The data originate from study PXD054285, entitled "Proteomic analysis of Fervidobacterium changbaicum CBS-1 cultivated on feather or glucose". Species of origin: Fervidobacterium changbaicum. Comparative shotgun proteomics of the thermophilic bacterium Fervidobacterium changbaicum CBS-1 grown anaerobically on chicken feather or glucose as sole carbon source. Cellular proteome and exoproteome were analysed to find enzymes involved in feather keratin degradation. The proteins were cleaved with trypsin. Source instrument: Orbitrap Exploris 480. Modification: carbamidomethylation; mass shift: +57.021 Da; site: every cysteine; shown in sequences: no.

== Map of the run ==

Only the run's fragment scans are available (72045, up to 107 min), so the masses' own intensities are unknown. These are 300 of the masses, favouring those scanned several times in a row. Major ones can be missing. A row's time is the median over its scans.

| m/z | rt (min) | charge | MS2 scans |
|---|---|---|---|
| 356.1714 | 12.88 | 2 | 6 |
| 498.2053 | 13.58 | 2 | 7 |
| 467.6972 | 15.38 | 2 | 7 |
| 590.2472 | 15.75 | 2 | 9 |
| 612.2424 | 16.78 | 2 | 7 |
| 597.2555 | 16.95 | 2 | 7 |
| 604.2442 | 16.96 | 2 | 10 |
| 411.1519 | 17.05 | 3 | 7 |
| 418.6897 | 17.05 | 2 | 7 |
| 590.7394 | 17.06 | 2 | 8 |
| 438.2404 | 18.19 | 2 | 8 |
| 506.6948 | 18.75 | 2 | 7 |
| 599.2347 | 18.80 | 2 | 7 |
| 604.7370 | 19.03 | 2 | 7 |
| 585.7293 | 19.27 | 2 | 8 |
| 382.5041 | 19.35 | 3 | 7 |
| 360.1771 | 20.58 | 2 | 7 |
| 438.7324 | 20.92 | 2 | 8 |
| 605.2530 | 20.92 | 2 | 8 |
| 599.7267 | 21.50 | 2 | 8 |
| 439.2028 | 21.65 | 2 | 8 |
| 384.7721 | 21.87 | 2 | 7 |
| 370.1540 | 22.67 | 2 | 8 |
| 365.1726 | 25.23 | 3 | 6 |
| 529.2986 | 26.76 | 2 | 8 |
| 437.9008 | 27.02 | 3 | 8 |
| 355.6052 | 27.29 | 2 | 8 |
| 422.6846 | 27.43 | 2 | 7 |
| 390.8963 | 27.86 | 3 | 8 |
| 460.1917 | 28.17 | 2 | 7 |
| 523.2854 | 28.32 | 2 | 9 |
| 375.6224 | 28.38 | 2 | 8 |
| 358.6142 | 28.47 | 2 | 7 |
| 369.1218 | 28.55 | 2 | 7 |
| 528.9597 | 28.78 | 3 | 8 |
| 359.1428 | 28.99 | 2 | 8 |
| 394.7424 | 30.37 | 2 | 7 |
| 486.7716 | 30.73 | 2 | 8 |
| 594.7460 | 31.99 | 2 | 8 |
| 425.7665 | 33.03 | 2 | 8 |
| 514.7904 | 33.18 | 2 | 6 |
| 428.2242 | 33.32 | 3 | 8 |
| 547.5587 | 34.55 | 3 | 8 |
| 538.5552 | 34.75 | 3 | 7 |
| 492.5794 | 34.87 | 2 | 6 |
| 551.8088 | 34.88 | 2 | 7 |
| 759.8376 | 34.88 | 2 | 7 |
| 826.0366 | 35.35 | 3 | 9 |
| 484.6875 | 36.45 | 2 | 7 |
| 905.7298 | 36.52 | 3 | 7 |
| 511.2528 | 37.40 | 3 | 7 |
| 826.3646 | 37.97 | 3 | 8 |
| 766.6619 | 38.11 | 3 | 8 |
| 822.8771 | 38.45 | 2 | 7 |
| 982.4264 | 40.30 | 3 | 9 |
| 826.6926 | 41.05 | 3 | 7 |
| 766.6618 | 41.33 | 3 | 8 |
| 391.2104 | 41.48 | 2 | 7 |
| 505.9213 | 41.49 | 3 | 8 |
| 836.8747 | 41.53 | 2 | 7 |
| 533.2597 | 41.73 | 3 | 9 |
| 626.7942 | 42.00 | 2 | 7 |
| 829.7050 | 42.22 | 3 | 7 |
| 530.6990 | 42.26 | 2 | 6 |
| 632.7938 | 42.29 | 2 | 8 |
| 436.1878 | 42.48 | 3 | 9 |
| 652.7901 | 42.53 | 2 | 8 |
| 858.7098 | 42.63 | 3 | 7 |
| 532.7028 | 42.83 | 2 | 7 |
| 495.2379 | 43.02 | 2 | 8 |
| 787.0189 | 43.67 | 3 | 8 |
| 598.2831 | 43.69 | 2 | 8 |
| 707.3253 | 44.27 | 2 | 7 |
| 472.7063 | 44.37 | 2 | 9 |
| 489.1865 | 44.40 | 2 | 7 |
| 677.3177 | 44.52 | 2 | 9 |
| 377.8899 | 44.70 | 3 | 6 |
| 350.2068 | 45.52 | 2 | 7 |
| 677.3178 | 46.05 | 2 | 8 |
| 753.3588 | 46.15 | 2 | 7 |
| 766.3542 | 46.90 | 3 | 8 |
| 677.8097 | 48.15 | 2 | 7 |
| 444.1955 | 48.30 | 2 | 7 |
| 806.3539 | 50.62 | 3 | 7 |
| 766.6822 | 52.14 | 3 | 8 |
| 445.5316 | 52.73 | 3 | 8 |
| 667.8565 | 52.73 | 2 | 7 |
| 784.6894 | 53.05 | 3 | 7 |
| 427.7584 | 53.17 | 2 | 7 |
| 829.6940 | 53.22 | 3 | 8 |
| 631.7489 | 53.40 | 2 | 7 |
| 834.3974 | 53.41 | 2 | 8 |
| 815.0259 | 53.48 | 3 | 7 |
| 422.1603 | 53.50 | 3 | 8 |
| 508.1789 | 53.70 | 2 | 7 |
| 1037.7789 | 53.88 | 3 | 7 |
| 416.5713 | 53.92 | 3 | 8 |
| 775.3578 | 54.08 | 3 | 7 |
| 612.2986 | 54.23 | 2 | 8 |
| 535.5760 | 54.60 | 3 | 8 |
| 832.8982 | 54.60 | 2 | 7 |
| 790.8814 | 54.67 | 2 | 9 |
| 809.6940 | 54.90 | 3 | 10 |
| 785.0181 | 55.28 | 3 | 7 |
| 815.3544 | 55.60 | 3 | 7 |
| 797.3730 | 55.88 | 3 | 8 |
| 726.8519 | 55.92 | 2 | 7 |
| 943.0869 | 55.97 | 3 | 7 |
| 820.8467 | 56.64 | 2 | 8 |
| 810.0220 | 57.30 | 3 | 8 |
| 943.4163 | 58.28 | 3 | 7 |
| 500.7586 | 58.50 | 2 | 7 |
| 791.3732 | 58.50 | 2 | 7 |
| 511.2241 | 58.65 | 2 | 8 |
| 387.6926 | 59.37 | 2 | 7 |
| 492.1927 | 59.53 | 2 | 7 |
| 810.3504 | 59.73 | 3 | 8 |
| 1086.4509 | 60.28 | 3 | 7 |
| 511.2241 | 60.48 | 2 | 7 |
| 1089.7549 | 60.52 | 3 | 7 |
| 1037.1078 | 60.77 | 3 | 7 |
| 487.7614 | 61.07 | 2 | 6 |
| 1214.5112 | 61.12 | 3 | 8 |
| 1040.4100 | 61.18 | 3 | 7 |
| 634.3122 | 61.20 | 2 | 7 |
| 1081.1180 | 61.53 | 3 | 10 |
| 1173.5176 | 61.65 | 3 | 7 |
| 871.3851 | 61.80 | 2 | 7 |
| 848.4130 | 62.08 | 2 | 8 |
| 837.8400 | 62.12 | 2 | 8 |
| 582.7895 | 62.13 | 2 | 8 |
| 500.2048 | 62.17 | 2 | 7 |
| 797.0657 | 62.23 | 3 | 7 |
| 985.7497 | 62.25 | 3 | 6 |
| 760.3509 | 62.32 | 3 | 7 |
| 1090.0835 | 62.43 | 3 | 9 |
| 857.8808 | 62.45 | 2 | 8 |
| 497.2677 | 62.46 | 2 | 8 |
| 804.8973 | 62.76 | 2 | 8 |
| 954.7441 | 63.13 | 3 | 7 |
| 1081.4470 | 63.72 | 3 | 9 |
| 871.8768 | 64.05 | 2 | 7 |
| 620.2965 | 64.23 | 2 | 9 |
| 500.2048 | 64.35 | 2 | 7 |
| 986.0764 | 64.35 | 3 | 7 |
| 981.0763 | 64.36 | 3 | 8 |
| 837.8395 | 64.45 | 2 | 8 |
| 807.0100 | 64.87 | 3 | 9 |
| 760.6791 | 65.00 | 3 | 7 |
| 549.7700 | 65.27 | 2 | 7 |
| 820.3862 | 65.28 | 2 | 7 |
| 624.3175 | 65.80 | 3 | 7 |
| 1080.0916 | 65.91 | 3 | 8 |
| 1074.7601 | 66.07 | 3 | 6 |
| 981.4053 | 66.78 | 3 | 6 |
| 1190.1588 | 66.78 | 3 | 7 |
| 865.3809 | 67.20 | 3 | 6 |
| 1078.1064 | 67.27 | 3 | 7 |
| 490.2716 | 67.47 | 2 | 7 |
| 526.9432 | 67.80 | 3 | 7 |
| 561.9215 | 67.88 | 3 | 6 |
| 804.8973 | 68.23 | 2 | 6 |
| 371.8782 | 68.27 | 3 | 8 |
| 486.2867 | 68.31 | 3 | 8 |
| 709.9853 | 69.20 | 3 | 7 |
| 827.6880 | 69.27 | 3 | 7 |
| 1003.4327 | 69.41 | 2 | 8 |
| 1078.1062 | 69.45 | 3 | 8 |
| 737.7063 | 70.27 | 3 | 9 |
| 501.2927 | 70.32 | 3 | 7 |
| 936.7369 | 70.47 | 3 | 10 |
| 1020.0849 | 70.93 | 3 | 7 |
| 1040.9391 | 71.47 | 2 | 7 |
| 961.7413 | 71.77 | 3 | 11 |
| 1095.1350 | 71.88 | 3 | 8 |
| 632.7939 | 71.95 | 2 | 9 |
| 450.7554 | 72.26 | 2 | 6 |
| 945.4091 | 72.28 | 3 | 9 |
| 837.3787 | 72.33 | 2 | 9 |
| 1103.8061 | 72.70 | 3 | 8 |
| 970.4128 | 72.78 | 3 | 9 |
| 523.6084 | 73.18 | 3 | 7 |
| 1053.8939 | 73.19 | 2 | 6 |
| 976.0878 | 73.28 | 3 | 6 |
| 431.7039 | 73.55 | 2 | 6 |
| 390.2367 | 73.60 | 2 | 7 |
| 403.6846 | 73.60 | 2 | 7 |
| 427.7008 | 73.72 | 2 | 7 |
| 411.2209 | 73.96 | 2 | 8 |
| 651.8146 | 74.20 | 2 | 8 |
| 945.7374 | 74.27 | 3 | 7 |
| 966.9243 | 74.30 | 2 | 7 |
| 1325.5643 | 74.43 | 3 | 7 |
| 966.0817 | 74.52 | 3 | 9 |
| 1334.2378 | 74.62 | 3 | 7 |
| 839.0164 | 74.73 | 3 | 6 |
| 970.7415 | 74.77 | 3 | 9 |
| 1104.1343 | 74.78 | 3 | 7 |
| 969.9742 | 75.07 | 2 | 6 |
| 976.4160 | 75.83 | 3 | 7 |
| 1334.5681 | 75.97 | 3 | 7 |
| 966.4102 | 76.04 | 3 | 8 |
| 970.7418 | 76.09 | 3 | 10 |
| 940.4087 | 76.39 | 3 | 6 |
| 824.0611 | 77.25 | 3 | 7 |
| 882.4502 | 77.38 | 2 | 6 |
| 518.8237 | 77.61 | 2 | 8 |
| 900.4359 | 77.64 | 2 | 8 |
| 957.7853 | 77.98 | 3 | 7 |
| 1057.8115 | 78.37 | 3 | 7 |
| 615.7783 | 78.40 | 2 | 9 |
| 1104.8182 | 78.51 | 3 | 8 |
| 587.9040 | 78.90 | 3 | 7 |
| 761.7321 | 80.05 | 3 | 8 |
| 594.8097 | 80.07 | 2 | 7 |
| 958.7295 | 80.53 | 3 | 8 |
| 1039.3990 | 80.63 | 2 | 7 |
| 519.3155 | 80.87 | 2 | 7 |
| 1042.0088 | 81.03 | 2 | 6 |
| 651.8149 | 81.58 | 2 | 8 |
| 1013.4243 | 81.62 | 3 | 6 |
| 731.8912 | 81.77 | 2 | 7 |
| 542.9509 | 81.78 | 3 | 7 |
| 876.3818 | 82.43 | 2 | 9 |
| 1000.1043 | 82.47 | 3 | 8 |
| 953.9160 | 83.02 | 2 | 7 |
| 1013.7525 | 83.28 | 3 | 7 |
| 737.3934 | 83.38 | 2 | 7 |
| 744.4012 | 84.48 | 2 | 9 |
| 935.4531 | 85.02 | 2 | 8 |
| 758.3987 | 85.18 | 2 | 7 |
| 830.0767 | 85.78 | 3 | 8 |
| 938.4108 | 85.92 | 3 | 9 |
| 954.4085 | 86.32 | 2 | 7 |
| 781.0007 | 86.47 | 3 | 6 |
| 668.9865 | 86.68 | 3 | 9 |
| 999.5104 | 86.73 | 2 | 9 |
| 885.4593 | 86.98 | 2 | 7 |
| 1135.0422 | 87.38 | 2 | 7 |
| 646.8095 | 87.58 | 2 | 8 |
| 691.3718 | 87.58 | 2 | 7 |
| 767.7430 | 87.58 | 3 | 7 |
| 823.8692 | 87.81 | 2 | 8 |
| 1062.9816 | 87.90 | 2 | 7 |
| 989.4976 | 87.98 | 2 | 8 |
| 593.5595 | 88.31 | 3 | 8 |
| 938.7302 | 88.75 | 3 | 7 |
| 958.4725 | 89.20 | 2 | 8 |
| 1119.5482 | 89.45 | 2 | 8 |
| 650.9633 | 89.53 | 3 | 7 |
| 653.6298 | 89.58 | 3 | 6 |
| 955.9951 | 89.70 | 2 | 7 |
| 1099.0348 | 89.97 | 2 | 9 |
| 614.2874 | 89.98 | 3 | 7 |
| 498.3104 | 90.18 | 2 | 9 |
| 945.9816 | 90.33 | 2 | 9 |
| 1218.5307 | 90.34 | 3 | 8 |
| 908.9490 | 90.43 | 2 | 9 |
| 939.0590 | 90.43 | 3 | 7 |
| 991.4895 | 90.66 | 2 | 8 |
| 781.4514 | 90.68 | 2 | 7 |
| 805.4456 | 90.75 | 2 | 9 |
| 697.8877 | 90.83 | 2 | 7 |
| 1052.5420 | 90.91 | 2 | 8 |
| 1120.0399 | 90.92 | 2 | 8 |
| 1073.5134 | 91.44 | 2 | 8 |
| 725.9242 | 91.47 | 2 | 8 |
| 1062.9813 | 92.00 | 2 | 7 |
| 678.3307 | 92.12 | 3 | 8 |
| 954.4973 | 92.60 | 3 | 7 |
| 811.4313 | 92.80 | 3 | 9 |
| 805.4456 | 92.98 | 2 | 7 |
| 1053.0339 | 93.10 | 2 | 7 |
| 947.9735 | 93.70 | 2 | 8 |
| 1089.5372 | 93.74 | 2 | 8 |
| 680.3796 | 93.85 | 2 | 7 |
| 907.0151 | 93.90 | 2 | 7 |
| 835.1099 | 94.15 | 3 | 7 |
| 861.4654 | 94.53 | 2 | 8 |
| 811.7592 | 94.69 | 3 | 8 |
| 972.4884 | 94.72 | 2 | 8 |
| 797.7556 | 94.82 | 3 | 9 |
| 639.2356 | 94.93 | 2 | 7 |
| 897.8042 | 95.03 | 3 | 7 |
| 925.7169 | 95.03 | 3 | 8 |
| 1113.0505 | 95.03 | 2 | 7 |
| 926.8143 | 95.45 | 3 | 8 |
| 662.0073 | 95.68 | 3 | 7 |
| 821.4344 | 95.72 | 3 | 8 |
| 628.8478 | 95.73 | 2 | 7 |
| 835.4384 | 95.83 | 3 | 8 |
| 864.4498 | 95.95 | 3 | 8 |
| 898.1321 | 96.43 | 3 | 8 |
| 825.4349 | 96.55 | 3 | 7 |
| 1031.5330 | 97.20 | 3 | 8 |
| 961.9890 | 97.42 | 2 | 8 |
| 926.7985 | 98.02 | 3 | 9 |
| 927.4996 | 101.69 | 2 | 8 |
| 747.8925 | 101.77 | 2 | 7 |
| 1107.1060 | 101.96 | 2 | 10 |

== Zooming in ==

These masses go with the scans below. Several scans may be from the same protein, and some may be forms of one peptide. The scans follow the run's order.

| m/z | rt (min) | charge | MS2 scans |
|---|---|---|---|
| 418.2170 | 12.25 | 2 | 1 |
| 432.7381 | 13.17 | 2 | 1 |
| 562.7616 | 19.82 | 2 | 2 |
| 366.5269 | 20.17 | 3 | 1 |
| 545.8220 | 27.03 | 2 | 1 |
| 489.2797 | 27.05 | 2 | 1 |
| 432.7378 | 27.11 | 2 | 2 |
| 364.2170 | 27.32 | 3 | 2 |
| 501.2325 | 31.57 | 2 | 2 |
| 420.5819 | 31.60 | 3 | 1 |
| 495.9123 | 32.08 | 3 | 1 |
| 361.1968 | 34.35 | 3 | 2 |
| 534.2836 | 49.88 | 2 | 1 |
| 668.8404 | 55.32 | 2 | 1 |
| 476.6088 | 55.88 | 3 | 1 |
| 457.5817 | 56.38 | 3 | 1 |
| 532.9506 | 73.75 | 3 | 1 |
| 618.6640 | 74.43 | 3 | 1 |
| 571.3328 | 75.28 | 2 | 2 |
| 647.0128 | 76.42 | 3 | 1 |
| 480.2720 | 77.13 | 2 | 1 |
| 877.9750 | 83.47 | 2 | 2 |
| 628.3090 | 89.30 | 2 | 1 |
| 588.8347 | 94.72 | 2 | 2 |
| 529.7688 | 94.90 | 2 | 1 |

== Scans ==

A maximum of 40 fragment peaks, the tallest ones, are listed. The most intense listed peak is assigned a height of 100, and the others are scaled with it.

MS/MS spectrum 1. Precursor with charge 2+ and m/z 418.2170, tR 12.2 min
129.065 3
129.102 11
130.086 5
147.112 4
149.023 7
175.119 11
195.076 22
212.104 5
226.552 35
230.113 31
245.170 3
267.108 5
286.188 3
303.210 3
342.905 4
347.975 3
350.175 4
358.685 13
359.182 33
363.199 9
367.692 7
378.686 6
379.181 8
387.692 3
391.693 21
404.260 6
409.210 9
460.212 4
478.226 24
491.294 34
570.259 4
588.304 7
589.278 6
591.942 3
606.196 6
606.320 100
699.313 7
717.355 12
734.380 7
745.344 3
Peak labels:
ion	m/z
y1-H2O	129.10
y1-NH3	130.09
y1	147.11
b2-H2O	212.10
b2	230.11
y2-NH3	286.19
y2	303.21
y6-H2O++	358.69
y6-NH3++	359.18
y6++	367.69
y3	404.26
prec-H2O++	409.21
DSTR internal	460.21
y4	491.29
y5-H2O	588.30
y5	606.32
y6-NH3	717.36
y6	734.38
Best match: TQDSTRK
How sure: confident, 99%
Could also be: nothing close

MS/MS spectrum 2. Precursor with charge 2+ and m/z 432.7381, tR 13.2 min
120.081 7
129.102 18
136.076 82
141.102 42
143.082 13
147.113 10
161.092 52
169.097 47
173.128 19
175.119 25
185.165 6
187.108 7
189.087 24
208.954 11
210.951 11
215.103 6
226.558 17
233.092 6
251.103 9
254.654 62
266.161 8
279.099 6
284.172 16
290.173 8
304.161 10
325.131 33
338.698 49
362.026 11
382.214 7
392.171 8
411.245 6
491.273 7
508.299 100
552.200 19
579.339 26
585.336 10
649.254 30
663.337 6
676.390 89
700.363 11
Peak labels:
ion	m/z
PA-CO internal	141.10
a2	161.09
PA internal	169.10
y1	175.12
b2	189.09
y4++	254.65
y5++	290.17
y6++	338.70
y7++	382.21
y3	411.25
y4-NH3	491.27
y4	508.30
y5	579.34
y6	676.39
Best match: TSPAPHVR
How sure: confident, 99%
Could also be: nothing close

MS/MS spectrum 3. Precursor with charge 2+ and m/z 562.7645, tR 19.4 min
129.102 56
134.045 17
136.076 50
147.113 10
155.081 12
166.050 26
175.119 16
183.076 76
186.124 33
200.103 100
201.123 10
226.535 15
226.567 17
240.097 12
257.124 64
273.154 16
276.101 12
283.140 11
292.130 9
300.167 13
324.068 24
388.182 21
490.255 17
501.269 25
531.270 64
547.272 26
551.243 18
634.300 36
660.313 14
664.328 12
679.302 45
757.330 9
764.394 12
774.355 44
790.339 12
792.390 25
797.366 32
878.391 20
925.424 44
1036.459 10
Peak labels:
ion	m/z
y1	134.05
imm(Y)	136.08
b2-NH3	183.08
GK internal	186.12
b2	200.10
b3-NH3	240.10
b3	257.12
SGK internal	273.15
GAY internal	292.13
SGKD internal	388.18
y4	490.26
y5	547.27
y6	634.30
y7	797.37
b9	878.39
y9	925.42
y10-NH3	1036.46
Best match: AQGAYSGKDID
How sure: confident, 99%
Could also be: nothing close

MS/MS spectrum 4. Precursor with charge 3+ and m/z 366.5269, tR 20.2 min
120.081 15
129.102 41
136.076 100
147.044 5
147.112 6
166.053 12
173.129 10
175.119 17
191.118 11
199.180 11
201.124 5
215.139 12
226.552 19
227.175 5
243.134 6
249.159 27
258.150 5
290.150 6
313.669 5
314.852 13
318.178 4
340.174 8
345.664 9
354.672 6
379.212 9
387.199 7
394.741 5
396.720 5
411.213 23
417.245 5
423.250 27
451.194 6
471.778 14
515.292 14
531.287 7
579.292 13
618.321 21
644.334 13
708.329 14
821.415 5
Peak labels:
ion	m/z
imm(Y)	136.08
y1	175.12
IL-CO internal	199.18
LE-CO internal	215.14
IL internal	227.18
LE internal	243.13
a2	249.16
y4-CH4SO++	258.15
y4++	290.15
y5-H2O++	345.66
y5++	354.67
y6-CH4SO++	379.21
y3-CH4SO	387.20
y6++	411.21
y3	451.19
y4-CH4SO	515.29
y4	579.29
y5-CH4SO	644.33
y5	708.33
y6	821.42
Best match: YILEKM[+15.9949]ER
How sure: confident, 99%
Could also be: nothing close

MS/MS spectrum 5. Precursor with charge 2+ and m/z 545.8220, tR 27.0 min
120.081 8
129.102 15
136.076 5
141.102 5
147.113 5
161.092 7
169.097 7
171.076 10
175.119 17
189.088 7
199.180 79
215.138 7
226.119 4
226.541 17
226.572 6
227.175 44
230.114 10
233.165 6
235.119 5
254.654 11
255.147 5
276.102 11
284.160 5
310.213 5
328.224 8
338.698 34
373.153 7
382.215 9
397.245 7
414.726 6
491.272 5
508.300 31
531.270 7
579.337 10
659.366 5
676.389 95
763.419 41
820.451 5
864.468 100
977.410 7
Compared with scan 2, the neutral mass is about 226.17 Da heavier. The peaks in common include scan 2's y1, y4, y5, y6, y6++ and y7++.
Peak labels:
ion	m/z
PA-CO internal	141.10
TS-CO internal	161.09
PA internal	169.10
TS-H2O internal	171.08
y1	175.12
TS internal	189.09
a2	199.18
LT internal	215.14
b2	227.18
PH internal	235.12
b3-H2O	310.21
b3	328.22
y6++	338.70
y7++	382.22
b4-H2O	397.25
y4-NH3	491.27
y4	508.30
y5	579.34
y6-NH3	659.37
y6	676.39
y7	763.42
y8	864.47
Best match: LLTSPAPHVR
How sure: confident, 99%
Could also be: nothing close

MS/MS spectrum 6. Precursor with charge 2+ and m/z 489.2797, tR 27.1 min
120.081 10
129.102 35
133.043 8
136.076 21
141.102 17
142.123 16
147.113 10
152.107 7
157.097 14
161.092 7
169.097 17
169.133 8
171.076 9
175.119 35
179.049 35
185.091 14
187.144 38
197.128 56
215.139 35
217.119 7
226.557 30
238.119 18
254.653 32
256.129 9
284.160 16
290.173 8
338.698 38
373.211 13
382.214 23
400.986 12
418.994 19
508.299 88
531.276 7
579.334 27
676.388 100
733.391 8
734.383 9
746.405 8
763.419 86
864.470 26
Relative to scan 2, this peptide measures about 113.08 Da heavier. Recurring here: scan 2's y1, y4, y4++, y5, y5++, y6, y6++ and y7++.
Peak labels:
ion	m/z
PA-CO internal	141.10
SP-CO internal	157.10
PA internal	169.10
y1	175.12
SP internal	185.09
a2	187.14
b2-H2O	197.13
b2	215.14
SPA-H2O internal	238.12
y4++	254.65
SPA internal	256.13
b3-H2O	284.16
y5++	290.17
y6++	338.70
y7-H2O++	373.21
y7++	382.21
y4	508.30
y5	579.33
y6	676.39
y7	763.42
y8	864.47
Best match: LTSPAPHVR
How sure: confident, 99%
Could also be: nothing close

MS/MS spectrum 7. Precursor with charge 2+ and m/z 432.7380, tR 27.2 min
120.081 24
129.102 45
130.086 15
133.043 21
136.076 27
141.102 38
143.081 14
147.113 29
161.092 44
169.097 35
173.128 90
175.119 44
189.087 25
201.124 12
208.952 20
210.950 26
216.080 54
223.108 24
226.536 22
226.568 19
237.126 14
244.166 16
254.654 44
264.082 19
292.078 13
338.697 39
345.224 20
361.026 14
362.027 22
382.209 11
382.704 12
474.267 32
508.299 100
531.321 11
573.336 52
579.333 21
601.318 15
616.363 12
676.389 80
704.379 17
The same precursor as scan 2, but 14 min later. The peaks in common include that scan's b2, y1, y4, y4++, y5, y6, y6++ and y7++.
Peak labels:
ion	m/z
a2	161.09
y1	175.12
b2	189.09
y4++	254.65
y6++	338.70
y7++	382.21
y4	508.30
y5	579.33
y6	676.39
Best match: TSPAPHVR
How sure: confident, 98%
Could also be: nothing close

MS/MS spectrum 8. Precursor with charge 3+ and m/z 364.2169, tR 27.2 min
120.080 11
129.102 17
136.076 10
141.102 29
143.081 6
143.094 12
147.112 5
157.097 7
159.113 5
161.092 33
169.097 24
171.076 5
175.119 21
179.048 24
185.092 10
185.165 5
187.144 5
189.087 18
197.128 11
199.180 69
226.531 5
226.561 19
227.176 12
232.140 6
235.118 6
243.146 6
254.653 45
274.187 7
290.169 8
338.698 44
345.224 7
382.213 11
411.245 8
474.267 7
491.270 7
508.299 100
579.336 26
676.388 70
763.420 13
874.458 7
Same neutral mass as scan 5, in a different charge state and at about the same time. Recurring here: scan 5's b2, y1, y4, y5, y6, y6++, y7 and y7++.
Peak labels:
ion	m/z
PA-CO internal	141.10
SP-CO internal	157.10
TS-CO internal	161.09
PA internal	169.10
TS-H2O internal	171.08
y1	175.12
SP internal	185.09
TS internal	189.09
a2	199.18
b2	227.18
PH internal	235.12
y4++	254.65
y2	274.19
y5++	290.17
y6++	338.70
y7++	382.21
y3	411.25
y4-NH3	491.27
y4	508.30
y5	579.34
y6	676.39
y7	763.42
Best match: LLTSPAPHVR
How sure: confident, 99%
Could also be: nothing close

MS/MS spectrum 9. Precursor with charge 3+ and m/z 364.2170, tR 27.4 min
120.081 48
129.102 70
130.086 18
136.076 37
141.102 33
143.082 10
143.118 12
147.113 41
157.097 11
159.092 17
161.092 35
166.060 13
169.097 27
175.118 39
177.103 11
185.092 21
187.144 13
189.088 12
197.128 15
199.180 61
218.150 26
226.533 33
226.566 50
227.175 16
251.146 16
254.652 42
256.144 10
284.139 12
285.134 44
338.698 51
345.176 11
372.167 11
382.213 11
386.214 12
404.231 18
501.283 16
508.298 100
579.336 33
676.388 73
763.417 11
Same neutral mass as scan 5, at another charge and at about the same time. The peaks in common include that scan's b2, y1, y4, y5, y6, y6++, y7 and y7++.
Peak labels:
ion	m/z
y1	175.12
a2	199.18
b2	227.18
y4++	254.65
y6++	338.70
y7++	382.21
y4	508.30
y5	579.34
y6	676.39
y7	763.42
Best match: LLTSPAPHVR
How sure: confident, 99%
Could also be: nothing close

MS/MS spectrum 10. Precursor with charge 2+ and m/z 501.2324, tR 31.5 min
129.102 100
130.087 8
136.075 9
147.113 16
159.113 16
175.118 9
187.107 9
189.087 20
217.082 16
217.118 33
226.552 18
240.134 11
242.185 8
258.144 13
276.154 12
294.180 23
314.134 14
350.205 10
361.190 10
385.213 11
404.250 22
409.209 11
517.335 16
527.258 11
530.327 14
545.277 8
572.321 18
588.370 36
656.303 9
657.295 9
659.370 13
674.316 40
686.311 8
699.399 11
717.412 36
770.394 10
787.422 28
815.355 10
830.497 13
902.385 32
Peak labels:
ion	m/z
y1-H2O	129.10
y1-NH3	130.09
imm(Y)	136.08
y1	147.11
a2	159.11
b2	187.11
y2	294.18
y3	409.21
y5	686.31
y6	815.36
y7	902.39
Best match: VSENYDFK
How sure: confident, 99%
Could also be: nothing close

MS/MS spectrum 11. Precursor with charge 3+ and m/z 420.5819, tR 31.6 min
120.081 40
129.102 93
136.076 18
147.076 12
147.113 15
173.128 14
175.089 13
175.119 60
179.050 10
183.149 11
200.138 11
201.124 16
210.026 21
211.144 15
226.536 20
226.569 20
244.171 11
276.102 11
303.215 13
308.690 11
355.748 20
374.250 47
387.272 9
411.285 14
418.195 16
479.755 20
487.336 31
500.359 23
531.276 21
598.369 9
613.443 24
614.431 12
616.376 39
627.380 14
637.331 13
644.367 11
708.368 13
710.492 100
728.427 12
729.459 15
Peak labels:
ion	m/z
a2	147.08
y1	175.12
y4++	244.17
y2	303.22
y5++	308.69
y3	374.25
b4	418.20
y4	487.34
b5	531.28
y5-H2O	598.37
y5	616.38
b6	644.37
y6	729.46
Best match: SSKDILEIAKR
How sure: confident, 99%
Could also be: nothing close

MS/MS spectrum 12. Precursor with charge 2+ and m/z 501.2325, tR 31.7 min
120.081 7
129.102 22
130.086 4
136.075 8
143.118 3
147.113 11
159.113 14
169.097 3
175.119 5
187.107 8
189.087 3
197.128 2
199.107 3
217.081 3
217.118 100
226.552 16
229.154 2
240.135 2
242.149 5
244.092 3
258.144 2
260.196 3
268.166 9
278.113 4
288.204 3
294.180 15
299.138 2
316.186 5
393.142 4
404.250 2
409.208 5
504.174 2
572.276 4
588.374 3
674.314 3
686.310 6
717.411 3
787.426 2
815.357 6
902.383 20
Same precursor as scan 10 and at about the same time. The peaks in common include scan 10's b2, y1, y2, y3, y5, y6 and y7.
Peak labels:
ion	m/z
imm(F)	120.08
y1-H2O	129.10
y1-NH3	130.09
imm(Y)	136.08
y1	147.11
a2	159.11
b2-H2O	169.10
b2	187.11
y2	294.18
NYD internal	393.14
y3	409.21
y4	572.28
y5	686.31
y6	815.36
y7	902.38
Best match: VSENYDFK
How sure: confident, 99%
Could also be: nothing close

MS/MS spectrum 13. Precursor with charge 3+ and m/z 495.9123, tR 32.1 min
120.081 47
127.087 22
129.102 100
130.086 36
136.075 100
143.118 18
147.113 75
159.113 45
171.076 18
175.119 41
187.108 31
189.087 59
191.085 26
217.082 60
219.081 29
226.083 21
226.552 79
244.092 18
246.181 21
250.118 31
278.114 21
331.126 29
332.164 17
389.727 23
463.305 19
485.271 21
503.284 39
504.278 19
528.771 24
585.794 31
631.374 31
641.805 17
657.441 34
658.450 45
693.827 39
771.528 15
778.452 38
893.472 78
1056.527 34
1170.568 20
Compared with scan 12, this peptide measures about 484.26 Da heavier. Recurring here: scan 12's b2 and y1. Shifted by that mass: that scan's y2 to 778.45 (y6 here), y3 to 893.47 (y7 here), y4 to 1056.53 (y8 here), y5 to 1170.57 (y9 here).
Peak labels:
ion	m/z
imm(F)	120.08
y1-H2O	129.10
y1-NH3	130.09
imm(Y)	136.08
y1	147.11
a2	159.11
b2	187.11
SE-CO internal	189.09
SE internal	217.08
EN-H2O internal	226.08
EN internal	244.09
y2	246.18
NY-CO internal	250.12
NY internal	278.11
SEN internal	331.13
y6++	389.73
y4-H2O	485.27
y4	503.28
y8++	528.77
y9++	585.79
y5	631.37
y10-NH3++	641.81
y11++	693.83
y6	778.45
y7	893.47
y8	1056.53
y9	1170.57
Best match: VSENYDFKEQVK
How sure: confident, 99%
Could also be: nothing close

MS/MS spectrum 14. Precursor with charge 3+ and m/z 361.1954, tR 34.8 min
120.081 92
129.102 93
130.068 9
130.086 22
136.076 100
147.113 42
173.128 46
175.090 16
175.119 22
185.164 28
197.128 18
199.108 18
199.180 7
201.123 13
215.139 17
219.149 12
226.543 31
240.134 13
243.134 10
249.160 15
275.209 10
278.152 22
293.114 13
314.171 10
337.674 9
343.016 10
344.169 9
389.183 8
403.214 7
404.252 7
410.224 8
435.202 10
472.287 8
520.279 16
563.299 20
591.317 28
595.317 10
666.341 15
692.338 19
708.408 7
Relative to scan 4, the neutral mass is about 15.99 Da lighter. Recurring here: scan 4's y1. Shifted by that mass, divided by the ion's charge: scan 4's y3 to 435.20, y4 to 563.30, y5 to 692.34, y6++ to 403.21.
Peak labels:
ion	m/z
imm(Y)	136.08
y1	175.12
a2	249.16
EKM internal	389.18
y6++	403.21
y3	435.20
y4	563.30
y5	692.34
Best match: YILEKMER
How sure: confident, 99%
Could also be: nothing close

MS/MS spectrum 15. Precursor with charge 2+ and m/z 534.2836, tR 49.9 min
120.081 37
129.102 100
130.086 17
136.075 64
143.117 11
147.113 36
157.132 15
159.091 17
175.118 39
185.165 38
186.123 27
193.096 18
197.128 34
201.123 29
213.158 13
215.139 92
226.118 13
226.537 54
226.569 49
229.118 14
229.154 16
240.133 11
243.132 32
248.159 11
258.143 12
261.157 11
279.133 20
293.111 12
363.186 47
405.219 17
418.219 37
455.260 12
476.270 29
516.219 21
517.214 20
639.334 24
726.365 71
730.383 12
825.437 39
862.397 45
Peak labels:
ion	m/z
y1-H2O	129.10
y1-NH3	130.09
imm(Y)	136.08
y1	147.11
a2	215.14
b2	243.13
y2-H2O	258.14
y3	363.19
y4	476.27
y5	639.33
y6	726.37
y7	825.44
Best match: ELVSYISEK
How sure: confident, 99%
Could also be: nothing close

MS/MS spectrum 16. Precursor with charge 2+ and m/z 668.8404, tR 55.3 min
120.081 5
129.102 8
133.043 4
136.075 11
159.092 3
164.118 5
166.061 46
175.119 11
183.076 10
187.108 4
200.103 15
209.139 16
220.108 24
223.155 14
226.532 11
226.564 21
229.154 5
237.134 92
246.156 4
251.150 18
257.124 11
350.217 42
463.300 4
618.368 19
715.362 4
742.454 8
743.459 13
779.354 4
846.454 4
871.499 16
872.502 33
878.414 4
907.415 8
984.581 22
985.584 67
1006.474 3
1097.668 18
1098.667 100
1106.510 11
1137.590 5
Against scan 3, the neutral mass is about 212.15 Da heavier. Recurring here: that scan's b2 and b3. Moved by the same mass: scan 3's y6 to 846.45 (y8 here), y9 to 1137.59 (y11 here).
Peak labels:
ion	m/z
imm(Y)	136.08
b2-NH3	183.08
b2	200.10
b3	257.12
y8	846.45
b11	1106.51
y11	1137.59
Best match: AQGAYSGKDIDVL
How sure: leaning, 75%
Could also be: nothing close

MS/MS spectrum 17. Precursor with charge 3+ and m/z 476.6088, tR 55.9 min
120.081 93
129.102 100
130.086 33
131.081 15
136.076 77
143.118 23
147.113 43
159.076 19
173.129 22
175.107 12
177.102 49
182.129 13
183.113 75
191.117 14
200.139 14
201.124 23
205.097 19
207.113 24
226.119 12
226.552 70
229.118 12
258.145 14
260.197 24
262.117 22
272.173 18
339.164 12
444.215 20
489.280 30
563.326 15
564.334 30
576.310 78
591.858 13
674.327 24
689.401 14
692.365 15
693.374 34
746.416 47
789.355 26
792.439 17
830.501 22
Peak labels:
ion	m/z
y1-H2O	129.10
y1-NH3	130.09
y1	147.11
Best match: VSIDDLLGKKPDK
How sure: tentative, 50%
Could also be: VIAIAGAEDKEAIK, doubtful, 10%
Another sequence also explains some of the peaks.

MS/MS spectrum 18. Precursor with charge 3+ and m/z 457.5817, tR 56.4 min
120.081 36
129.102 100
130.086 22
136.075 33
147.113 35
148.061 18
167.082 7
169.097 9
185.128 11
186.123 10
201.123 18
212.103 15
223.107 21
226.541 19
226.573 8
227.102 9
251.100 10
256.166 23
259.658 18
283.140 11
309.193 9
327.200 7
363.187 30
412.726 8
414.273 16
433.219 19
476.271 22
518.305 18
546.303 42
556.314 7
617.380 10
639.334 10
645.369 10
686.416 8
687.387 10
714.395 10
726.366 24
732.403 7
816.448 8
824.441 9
Relative to scan 15, the neutral mass is about 303.17 Da heavier. The peaks in common include that scan's y1, y3, y4, y5 and y6. Shifted by that mass: scan 15's b2 to 546.30 (b4 here).
Peak labels:
ion	m/z
imm(F)	120.08
y1-H2O	129.10
y1-NH3	130.09
imm(Y)	136.08
y1	147.11
IS internal	201.12
SY-CO internal	223.11
SY internal	251.10
y3	363.19
b3	433.22
y4	476.27
a4	518.31
b4	546.30
a5	617.38
y5	639.33
b5	645.37
b6-H2O	714.40
y6	726.37
b6	732.40
Best match: FRELVSYISEK
How sure: confident, 99%
Could also be: nothing close

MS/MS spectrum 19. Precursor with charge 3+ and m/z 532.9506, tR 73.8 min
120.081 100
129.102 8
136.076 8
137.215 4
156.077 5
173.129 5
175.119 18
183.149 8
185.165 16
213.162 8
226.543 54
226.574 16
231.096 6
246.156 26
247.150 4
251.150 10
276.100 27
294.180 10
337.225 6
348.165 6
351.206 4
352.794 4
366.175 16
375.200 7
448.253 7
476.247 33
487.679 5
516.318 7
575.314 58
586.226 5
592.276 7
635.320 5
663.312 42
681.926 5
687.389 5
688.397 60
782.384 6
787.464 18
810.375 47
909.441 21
Peak labels:
ion	m/z
imm(F)	120.08
y1	175.12
VI-CO internal	185.17
VI internal	213.16
TE internal	231.10
y2	246.16
b2	251.15
b3-H2O	348.17
b3	366.18
y3	375.20
y4	476.25
y5	575.31
b5	592.28
b6	663.31
y6	688.40
a7	782.38
y7	787.46
b7	810.38
b8	909.44
Best match: HIDPEAFVIVTEAR
How sure: confident, 99%
Could also be: nothing close

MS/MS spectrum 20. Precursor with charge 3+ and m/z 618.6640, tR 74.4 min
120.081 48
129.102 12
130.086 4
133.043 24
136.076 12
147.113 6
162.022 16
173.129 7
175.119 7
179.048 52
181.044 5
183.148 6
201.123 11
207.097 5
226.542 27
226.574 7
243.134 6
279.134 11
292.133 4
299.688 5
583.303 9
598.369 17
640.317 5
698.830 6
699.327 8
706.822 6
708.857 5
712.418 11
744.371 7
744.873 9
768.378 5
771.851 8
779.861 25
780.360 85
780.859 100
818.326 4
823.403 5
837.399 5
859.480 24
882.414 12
Peak labels:
ion	m/z
imm(F)	120.08
y1	175.12
b4++	207.10
y6++	299.69
b6	583.30
y6	598.37
b7	640.32
y7	712.42
b8	768.38
y8	859.48
b9	882.41
Best match: HAFGGLGQNIFNPALAAR
How sure: confident, 99%
Could also be: nothing close

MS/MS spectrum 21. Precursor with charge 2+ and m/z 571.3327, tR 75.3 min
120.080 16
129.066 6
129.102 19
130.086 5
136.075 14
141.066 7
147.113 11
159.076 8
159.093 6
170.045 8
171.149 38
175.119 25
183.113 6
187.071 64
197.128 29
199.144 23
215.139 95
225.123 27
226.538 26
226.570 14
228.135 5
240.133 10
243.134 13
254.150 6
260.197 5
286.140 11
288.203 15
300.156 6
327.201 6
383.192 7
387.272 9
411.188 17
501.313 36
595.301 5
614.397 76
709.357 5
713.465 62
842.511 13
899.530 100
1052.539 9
Peak labels:
ion	m/z
GE-CO internal	159.08
y1	175.12
GE internal	187.07
a2	215.14
b2-H2O	225.12
LN internal	228.14
b2	243.13
GEV internal	286.14
y2	288.20
b3	300.16
VLN internal	327.20
y3	387.27
b4-H2O	411.19
y4	501.31
y5	614.40
y6	713.47
y7	842.51
y8	899.53
Best match: ELGEVLNVIR
How sure: confident, 99%
Could also be: nothing close

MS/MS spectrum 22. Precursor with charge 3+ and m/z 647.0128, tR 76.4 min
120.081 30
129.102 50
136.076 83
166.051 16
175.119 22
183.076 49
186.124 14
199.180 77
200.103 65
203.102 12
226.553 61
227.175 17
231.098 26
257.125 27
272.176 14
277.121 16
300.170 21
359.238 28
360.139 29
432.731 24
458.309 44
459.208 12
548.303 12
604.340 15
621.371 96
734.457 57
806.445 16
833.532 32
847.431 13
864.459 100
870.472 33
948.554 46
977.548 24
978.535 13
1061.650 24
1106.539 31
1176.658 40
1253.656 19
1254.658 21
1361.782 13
Against scan 3, the neutral mass is about 814.50 Da heavier. Shared peaks include that scan's b2 and b3. Shifted by that mass: that scan's y1 to 948.55 (y8 here), y5 to 1361.78 (y12 here).
Peak labels:
ion	m/z
imm(Y)	136.08
y1	175.12
b2-NH3	183.08
GK internal	186.12
b2	200.10
b3	257.13
y3	359.24
y4	458.31
y5-NH3	604.34
y5	621.37
y6	734.46
y14++	806.45
y7	833.53
y16++	870.47
y8	948.55
y10	1176.66
y12	1361.78
Best match: AQGAYSGKDIDVLYVALR
How sure: confident, 99%
Could also be: nothing close

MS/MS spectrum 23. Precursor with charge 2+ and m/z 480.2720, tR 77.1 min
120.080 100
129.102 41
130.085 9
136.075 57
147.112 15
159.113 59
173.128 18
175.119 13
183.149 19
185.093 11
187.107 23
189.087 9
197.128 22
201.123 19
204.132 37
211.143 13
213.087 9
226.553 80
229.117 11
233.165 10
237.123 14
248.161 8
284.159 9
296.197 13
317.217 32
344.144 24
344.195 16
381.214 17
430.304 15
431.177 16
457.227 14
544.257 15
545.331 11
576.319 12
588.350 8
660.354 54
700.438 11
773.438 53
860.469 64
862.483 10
Peak labels:
ion	m/z
y1-H2O	129.10
y1-NH3	130.09
y1	147.11
a2	159.11
b2	187.11
y2	204.13
y3	317.22
IDD internal	344.14
y4	430.30
SIDD internal	431.18
IDDL internal	457.23
y5	545.33
y6	660.35
y7	773.44
y8	860.47
Best match: VSIDDLLGK
How sure: confident, 99%
Could also be: nothing close

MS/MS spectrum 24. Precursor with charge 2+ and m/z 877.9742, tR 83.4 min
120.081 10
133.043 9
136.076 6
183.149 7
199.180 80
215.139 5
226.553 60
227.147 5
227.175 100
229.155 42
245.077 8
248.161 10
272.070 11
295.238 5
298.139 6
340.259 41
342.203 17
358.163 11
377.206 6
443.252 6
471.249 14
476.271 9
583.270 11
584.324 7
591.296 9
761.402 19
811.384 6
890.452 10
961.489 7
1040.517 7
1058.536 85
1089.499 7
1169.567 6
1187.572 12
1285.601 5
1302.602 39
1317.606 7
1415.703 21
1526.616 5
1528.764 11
Peak labels:
ion	m/z
a2	199.18
b2	227.18
DE internal	245.08
y2	248.16
EPA internal	298.14
b3	340.26
LLD internal	342.20
LDE internal	358.16
y3	377.21
y4	476.27
PAEGLD internal	583.27
y5	591.30
y7	761.40
y8	890.45
y9	961.49
y10-H2O	1040.52
y10	1058.54
y11-H2O	1169.57
y11	1187.57
y12-NH3	1285.60
y12	1302.60
y13	1415.70
y14	1528.76
Best match: IILLDEPAEGLDVETK
How sure: confident, 99%
Could also be: nothing close

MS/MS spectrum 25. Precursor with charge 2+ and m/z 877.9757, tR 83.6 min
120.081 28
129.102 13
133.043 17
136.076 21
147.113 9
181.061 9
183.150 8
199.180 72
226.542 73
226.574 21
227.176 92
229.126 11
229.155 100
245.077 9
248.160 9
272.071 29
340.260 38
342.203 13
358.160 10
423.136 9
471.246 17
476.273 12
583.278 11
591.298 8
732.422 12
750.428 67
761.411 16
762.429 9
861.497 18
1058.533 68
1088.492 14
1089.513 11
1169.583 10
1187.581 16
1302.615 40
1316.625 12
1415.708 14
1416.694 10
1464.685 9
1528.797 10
The same precursor as scan 24 and at about the same time. Recurring here: that scan's y4, y5, y7, y10, y11, y12, y13 and y14.
Peak labels:
ion	m/z
y1-H2O	129.10
y1	147.11
a2	199.18
b2	227.18
DE internal	245.08
y2	248.16
b3	340.26
LLD internal	342.20
LDE internal	358.16
LLDE internal	471.25
y4	476.27
PAEGLD internal	583.28
y5	591.30
y7	761.41
y10	1058.53
y11-H2O	1169.58
y11	1187.58
y12	1302.62
y13	1415.71
y14	1528.80
Best match: IILLDEPAEGLDVETK
How sure: confident, 99%
Could also be: nothing close

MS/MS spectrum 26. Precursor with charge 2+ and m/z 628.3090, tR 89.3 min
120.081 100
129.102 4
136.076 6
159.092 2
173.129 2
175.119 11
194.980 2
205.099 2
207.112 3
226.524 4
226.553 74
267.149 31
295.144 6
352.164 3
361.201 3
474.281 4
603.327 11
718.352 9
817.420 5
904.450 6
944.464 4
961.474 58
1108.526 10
Peak labels:
ion	m/z
imm(F)	120.08
imm(W)	159.09
y1	175.12
FG internal	205.10
a2	267.15
b2	295.14
b3	352.16
y2	361.20
y3	474.28
y4	603.33
y5	718.35
y6	817.42
y7	904.45
y8	961.47
y9	1108.53
Best match: FFGSVDELWR
How sure: confident, 99%
Could also be: nothing close

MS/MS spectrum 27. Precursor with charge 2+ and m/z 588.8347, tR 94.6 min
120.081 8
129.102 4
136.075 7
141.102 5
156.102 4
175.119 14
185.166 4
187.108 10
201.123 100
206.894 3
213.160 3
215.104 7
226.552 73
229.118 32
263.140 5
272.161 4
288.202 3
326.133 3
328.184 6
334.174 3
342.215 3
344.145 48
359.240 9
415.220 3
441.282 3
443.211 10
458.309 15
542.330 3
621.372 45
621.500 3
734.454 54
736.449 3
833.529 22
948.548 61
Relative to scan 22, this peptide measures about 762.36 Da lighter. Recurring here: scan 22's y1, y3, y4, y5, y6, y7 and y8.
Peak labels:
ion	m/z
imm(Y)	136.08
y1	175.12
VL-CO internal	185.17
DV-CO internal	187.11
a2	201.12
VL internal	213.16
DV internal	215.10
b2	229.12
YV internal	263.14
y2	288.20
b3-H2O	326.13
IDV internal	328.18
YVA internal	334.17
y3-NH3	342.22
b3	344.15
y3	359.24
a4	415.22
y4-NH3	441.28
b4	443.21
y4	458.31
y5	621.37
y6	734.45
y7	833.53
y8	948.55
Best match: DIDVLYVALR
How sure: fairly confident, 95%
Could also be: DLDVLYVALR, doubtful, 5%
These differ only by I and L, which have the same mass.

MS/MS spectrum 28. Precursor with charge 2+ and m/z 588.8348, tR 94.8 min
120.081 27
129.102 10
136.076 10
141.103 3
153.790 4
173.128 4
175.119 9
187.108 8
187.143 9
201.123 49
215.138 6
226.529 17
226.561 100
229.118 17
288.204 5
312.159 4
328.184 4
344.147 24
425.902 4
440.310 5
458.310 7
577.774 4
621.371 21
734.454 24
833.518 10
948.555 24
The same precursor as scan 27 and at about the same time. The peaks in common include that scan's b3, y1, y2, y4, y5, y6, y7 and y8.
Peak labels:
ion	m/z
imm(Y)	136.08
y1	175.12
a2	201.12
b2	229.12
y2	288.20
IDV internal	328.18
b3	344.15
y4	458.31
y5	621.37
y6	734.45
y7	833.52
y8	948.56
Best match: DIDVLYVALR
How sure: fairly confident, 95%
Could also be: DLDVLYVALR, doubtful, 5%
These differ only by I and L, which have the same mass.

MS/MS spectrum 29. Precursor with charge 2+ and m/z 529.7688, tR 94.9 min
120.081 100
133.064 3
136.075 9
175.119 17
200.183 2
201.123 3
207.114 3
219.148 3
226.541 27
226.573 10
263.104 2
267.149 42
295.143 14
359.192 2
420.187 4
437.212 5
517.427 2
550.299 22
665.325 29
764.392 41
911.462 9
Peak labels:
ion	m/z
imm(F)	120.08
y1	175.12
FD internal	263.10
a2	267.15
b2	295.14
y3-NH3	420.19
y3	437.21
y4	550.30
y5	665.33
y6	764.39
y7	911.46
Best match: FFVDLFDR
How sure: confident, 99%
Could also be: nothing close

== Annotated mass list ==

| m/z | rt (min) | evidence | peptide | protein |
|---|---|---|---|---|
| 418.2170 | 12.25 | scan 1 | TQDSTRK | rnfD |
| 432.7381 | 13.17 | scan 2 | TSPAPHVR | rnfD |
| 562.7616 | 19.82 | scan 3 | AQGAYSGKDID | YitT family protein (A0ABX5QUA5) |
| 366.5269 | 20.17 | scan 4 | YILEKM[+15.9949]ER | YitT family protein (A0ABX5QUA5) |
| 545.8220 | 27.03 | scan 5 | LLTSPAPHVR | rnfD |
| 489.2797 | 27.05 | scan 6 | LTSPAPHVR | rnfD |
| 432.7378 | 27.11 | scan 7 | TSPAPHVR | rnfD |
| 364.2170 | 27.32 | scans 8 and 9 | LLTSPAPHVR | rnfD |
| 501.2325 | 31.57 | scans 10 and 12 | VSENYDFK | YitT family protein (A0ABX5QUA5) |
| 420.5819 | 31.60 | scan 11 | SSKDILEIAKR | ABC transporter ATP-binding protein (A0AAE6CDT7) |
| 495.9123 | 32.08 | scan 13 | VSENYDFKEQVK | YitT family protein (A0ABX5QUA5) |
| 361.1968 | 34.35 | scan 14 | YILEKMER | YitT family protein (A0ABX5QUA5) |
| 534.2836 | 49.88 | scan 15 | ELVSYISEK | ABC transporter ATP-binding protein (A0AAE6CDT7) |
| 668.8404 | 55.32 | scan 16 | AQGAYSGKDIDVL (uncertain) | YitT family protein (A0ABX5QUA5), if the peptide is right |
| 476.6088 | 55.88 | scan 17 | VSIDDLLGKKPDK (uncertain) | ABC transporter ATP-binding protein (A0AAE6CDT7), if the peptide is right |
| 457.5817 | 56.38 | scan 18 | FRELVSYISEK | ABC transporter ATP-binding protein (A0AAE6CDT7) |
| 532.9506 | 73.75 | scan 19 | HIDPEAFVIVTEAR | YitT family protein (A0ABX5QUA5) |
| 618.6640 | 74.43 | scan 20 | HAFGGLGQNIFNPALAAR | rnfD |
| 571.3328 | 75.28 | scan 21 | ELGEVLNVIR | YitT family protein (A0ABX5QUA5) |
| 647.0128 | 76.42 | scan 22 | AQGAYSGKDIDVLYVALR | YitT family protein (A0ABX5QUA5) |
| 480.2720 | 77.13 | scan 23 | VSIDDLLGK | ABC transporter ATP-binding protein (A0AAE6CDT7) |
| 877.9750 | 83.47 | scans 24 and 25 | IILLDEPAEGLDVETK | ABC transporter ATP-binding protein (A0AAE6CDT7) |
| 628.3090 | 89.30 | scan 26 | FFGSVDELWR | ABC transporter ATP-binding protein (A0AAE6CDT7) |
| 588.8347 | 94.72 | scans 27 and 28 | DIDVLYVALR | YitT family protein (A0ABX5QUA5) |
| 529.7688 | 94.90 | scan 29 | FFVDLFDR | YitT family protein (A0ABX5QUA5) |

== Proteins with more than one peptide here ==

- Scans 1, 2, 5, 6, 7, 8, 9 and 20: 5 peptides of Ion-translocating oxidoreductase complex subunit D (rnfD, A0ABX5QTH9). These scans cover residues 6-22 and 113-130 of its 327 residues.
- Scans 3, 4, 10, 12, 13, 14, 19, 21, 22, 27, 28 and 29: 9 peptides of YitT family protein (CBS1_09220, A0ABX5QUA5). These scans cover residues 4-15, 97-104, 223-230, 237-254 and 257-280 of its 294 residues. Scan 16 may belong here too.
- Scans 11, 15, 18, 23, 24, 25 and 26: 6 peptides of ABC transporter ATP-binding protein (CBS1_05540, A0AAE6CDT7). These scans cover residues 75-85, 107-126, 151-166 and 210-219 of its 280 residues. Scan 17 may belong here too.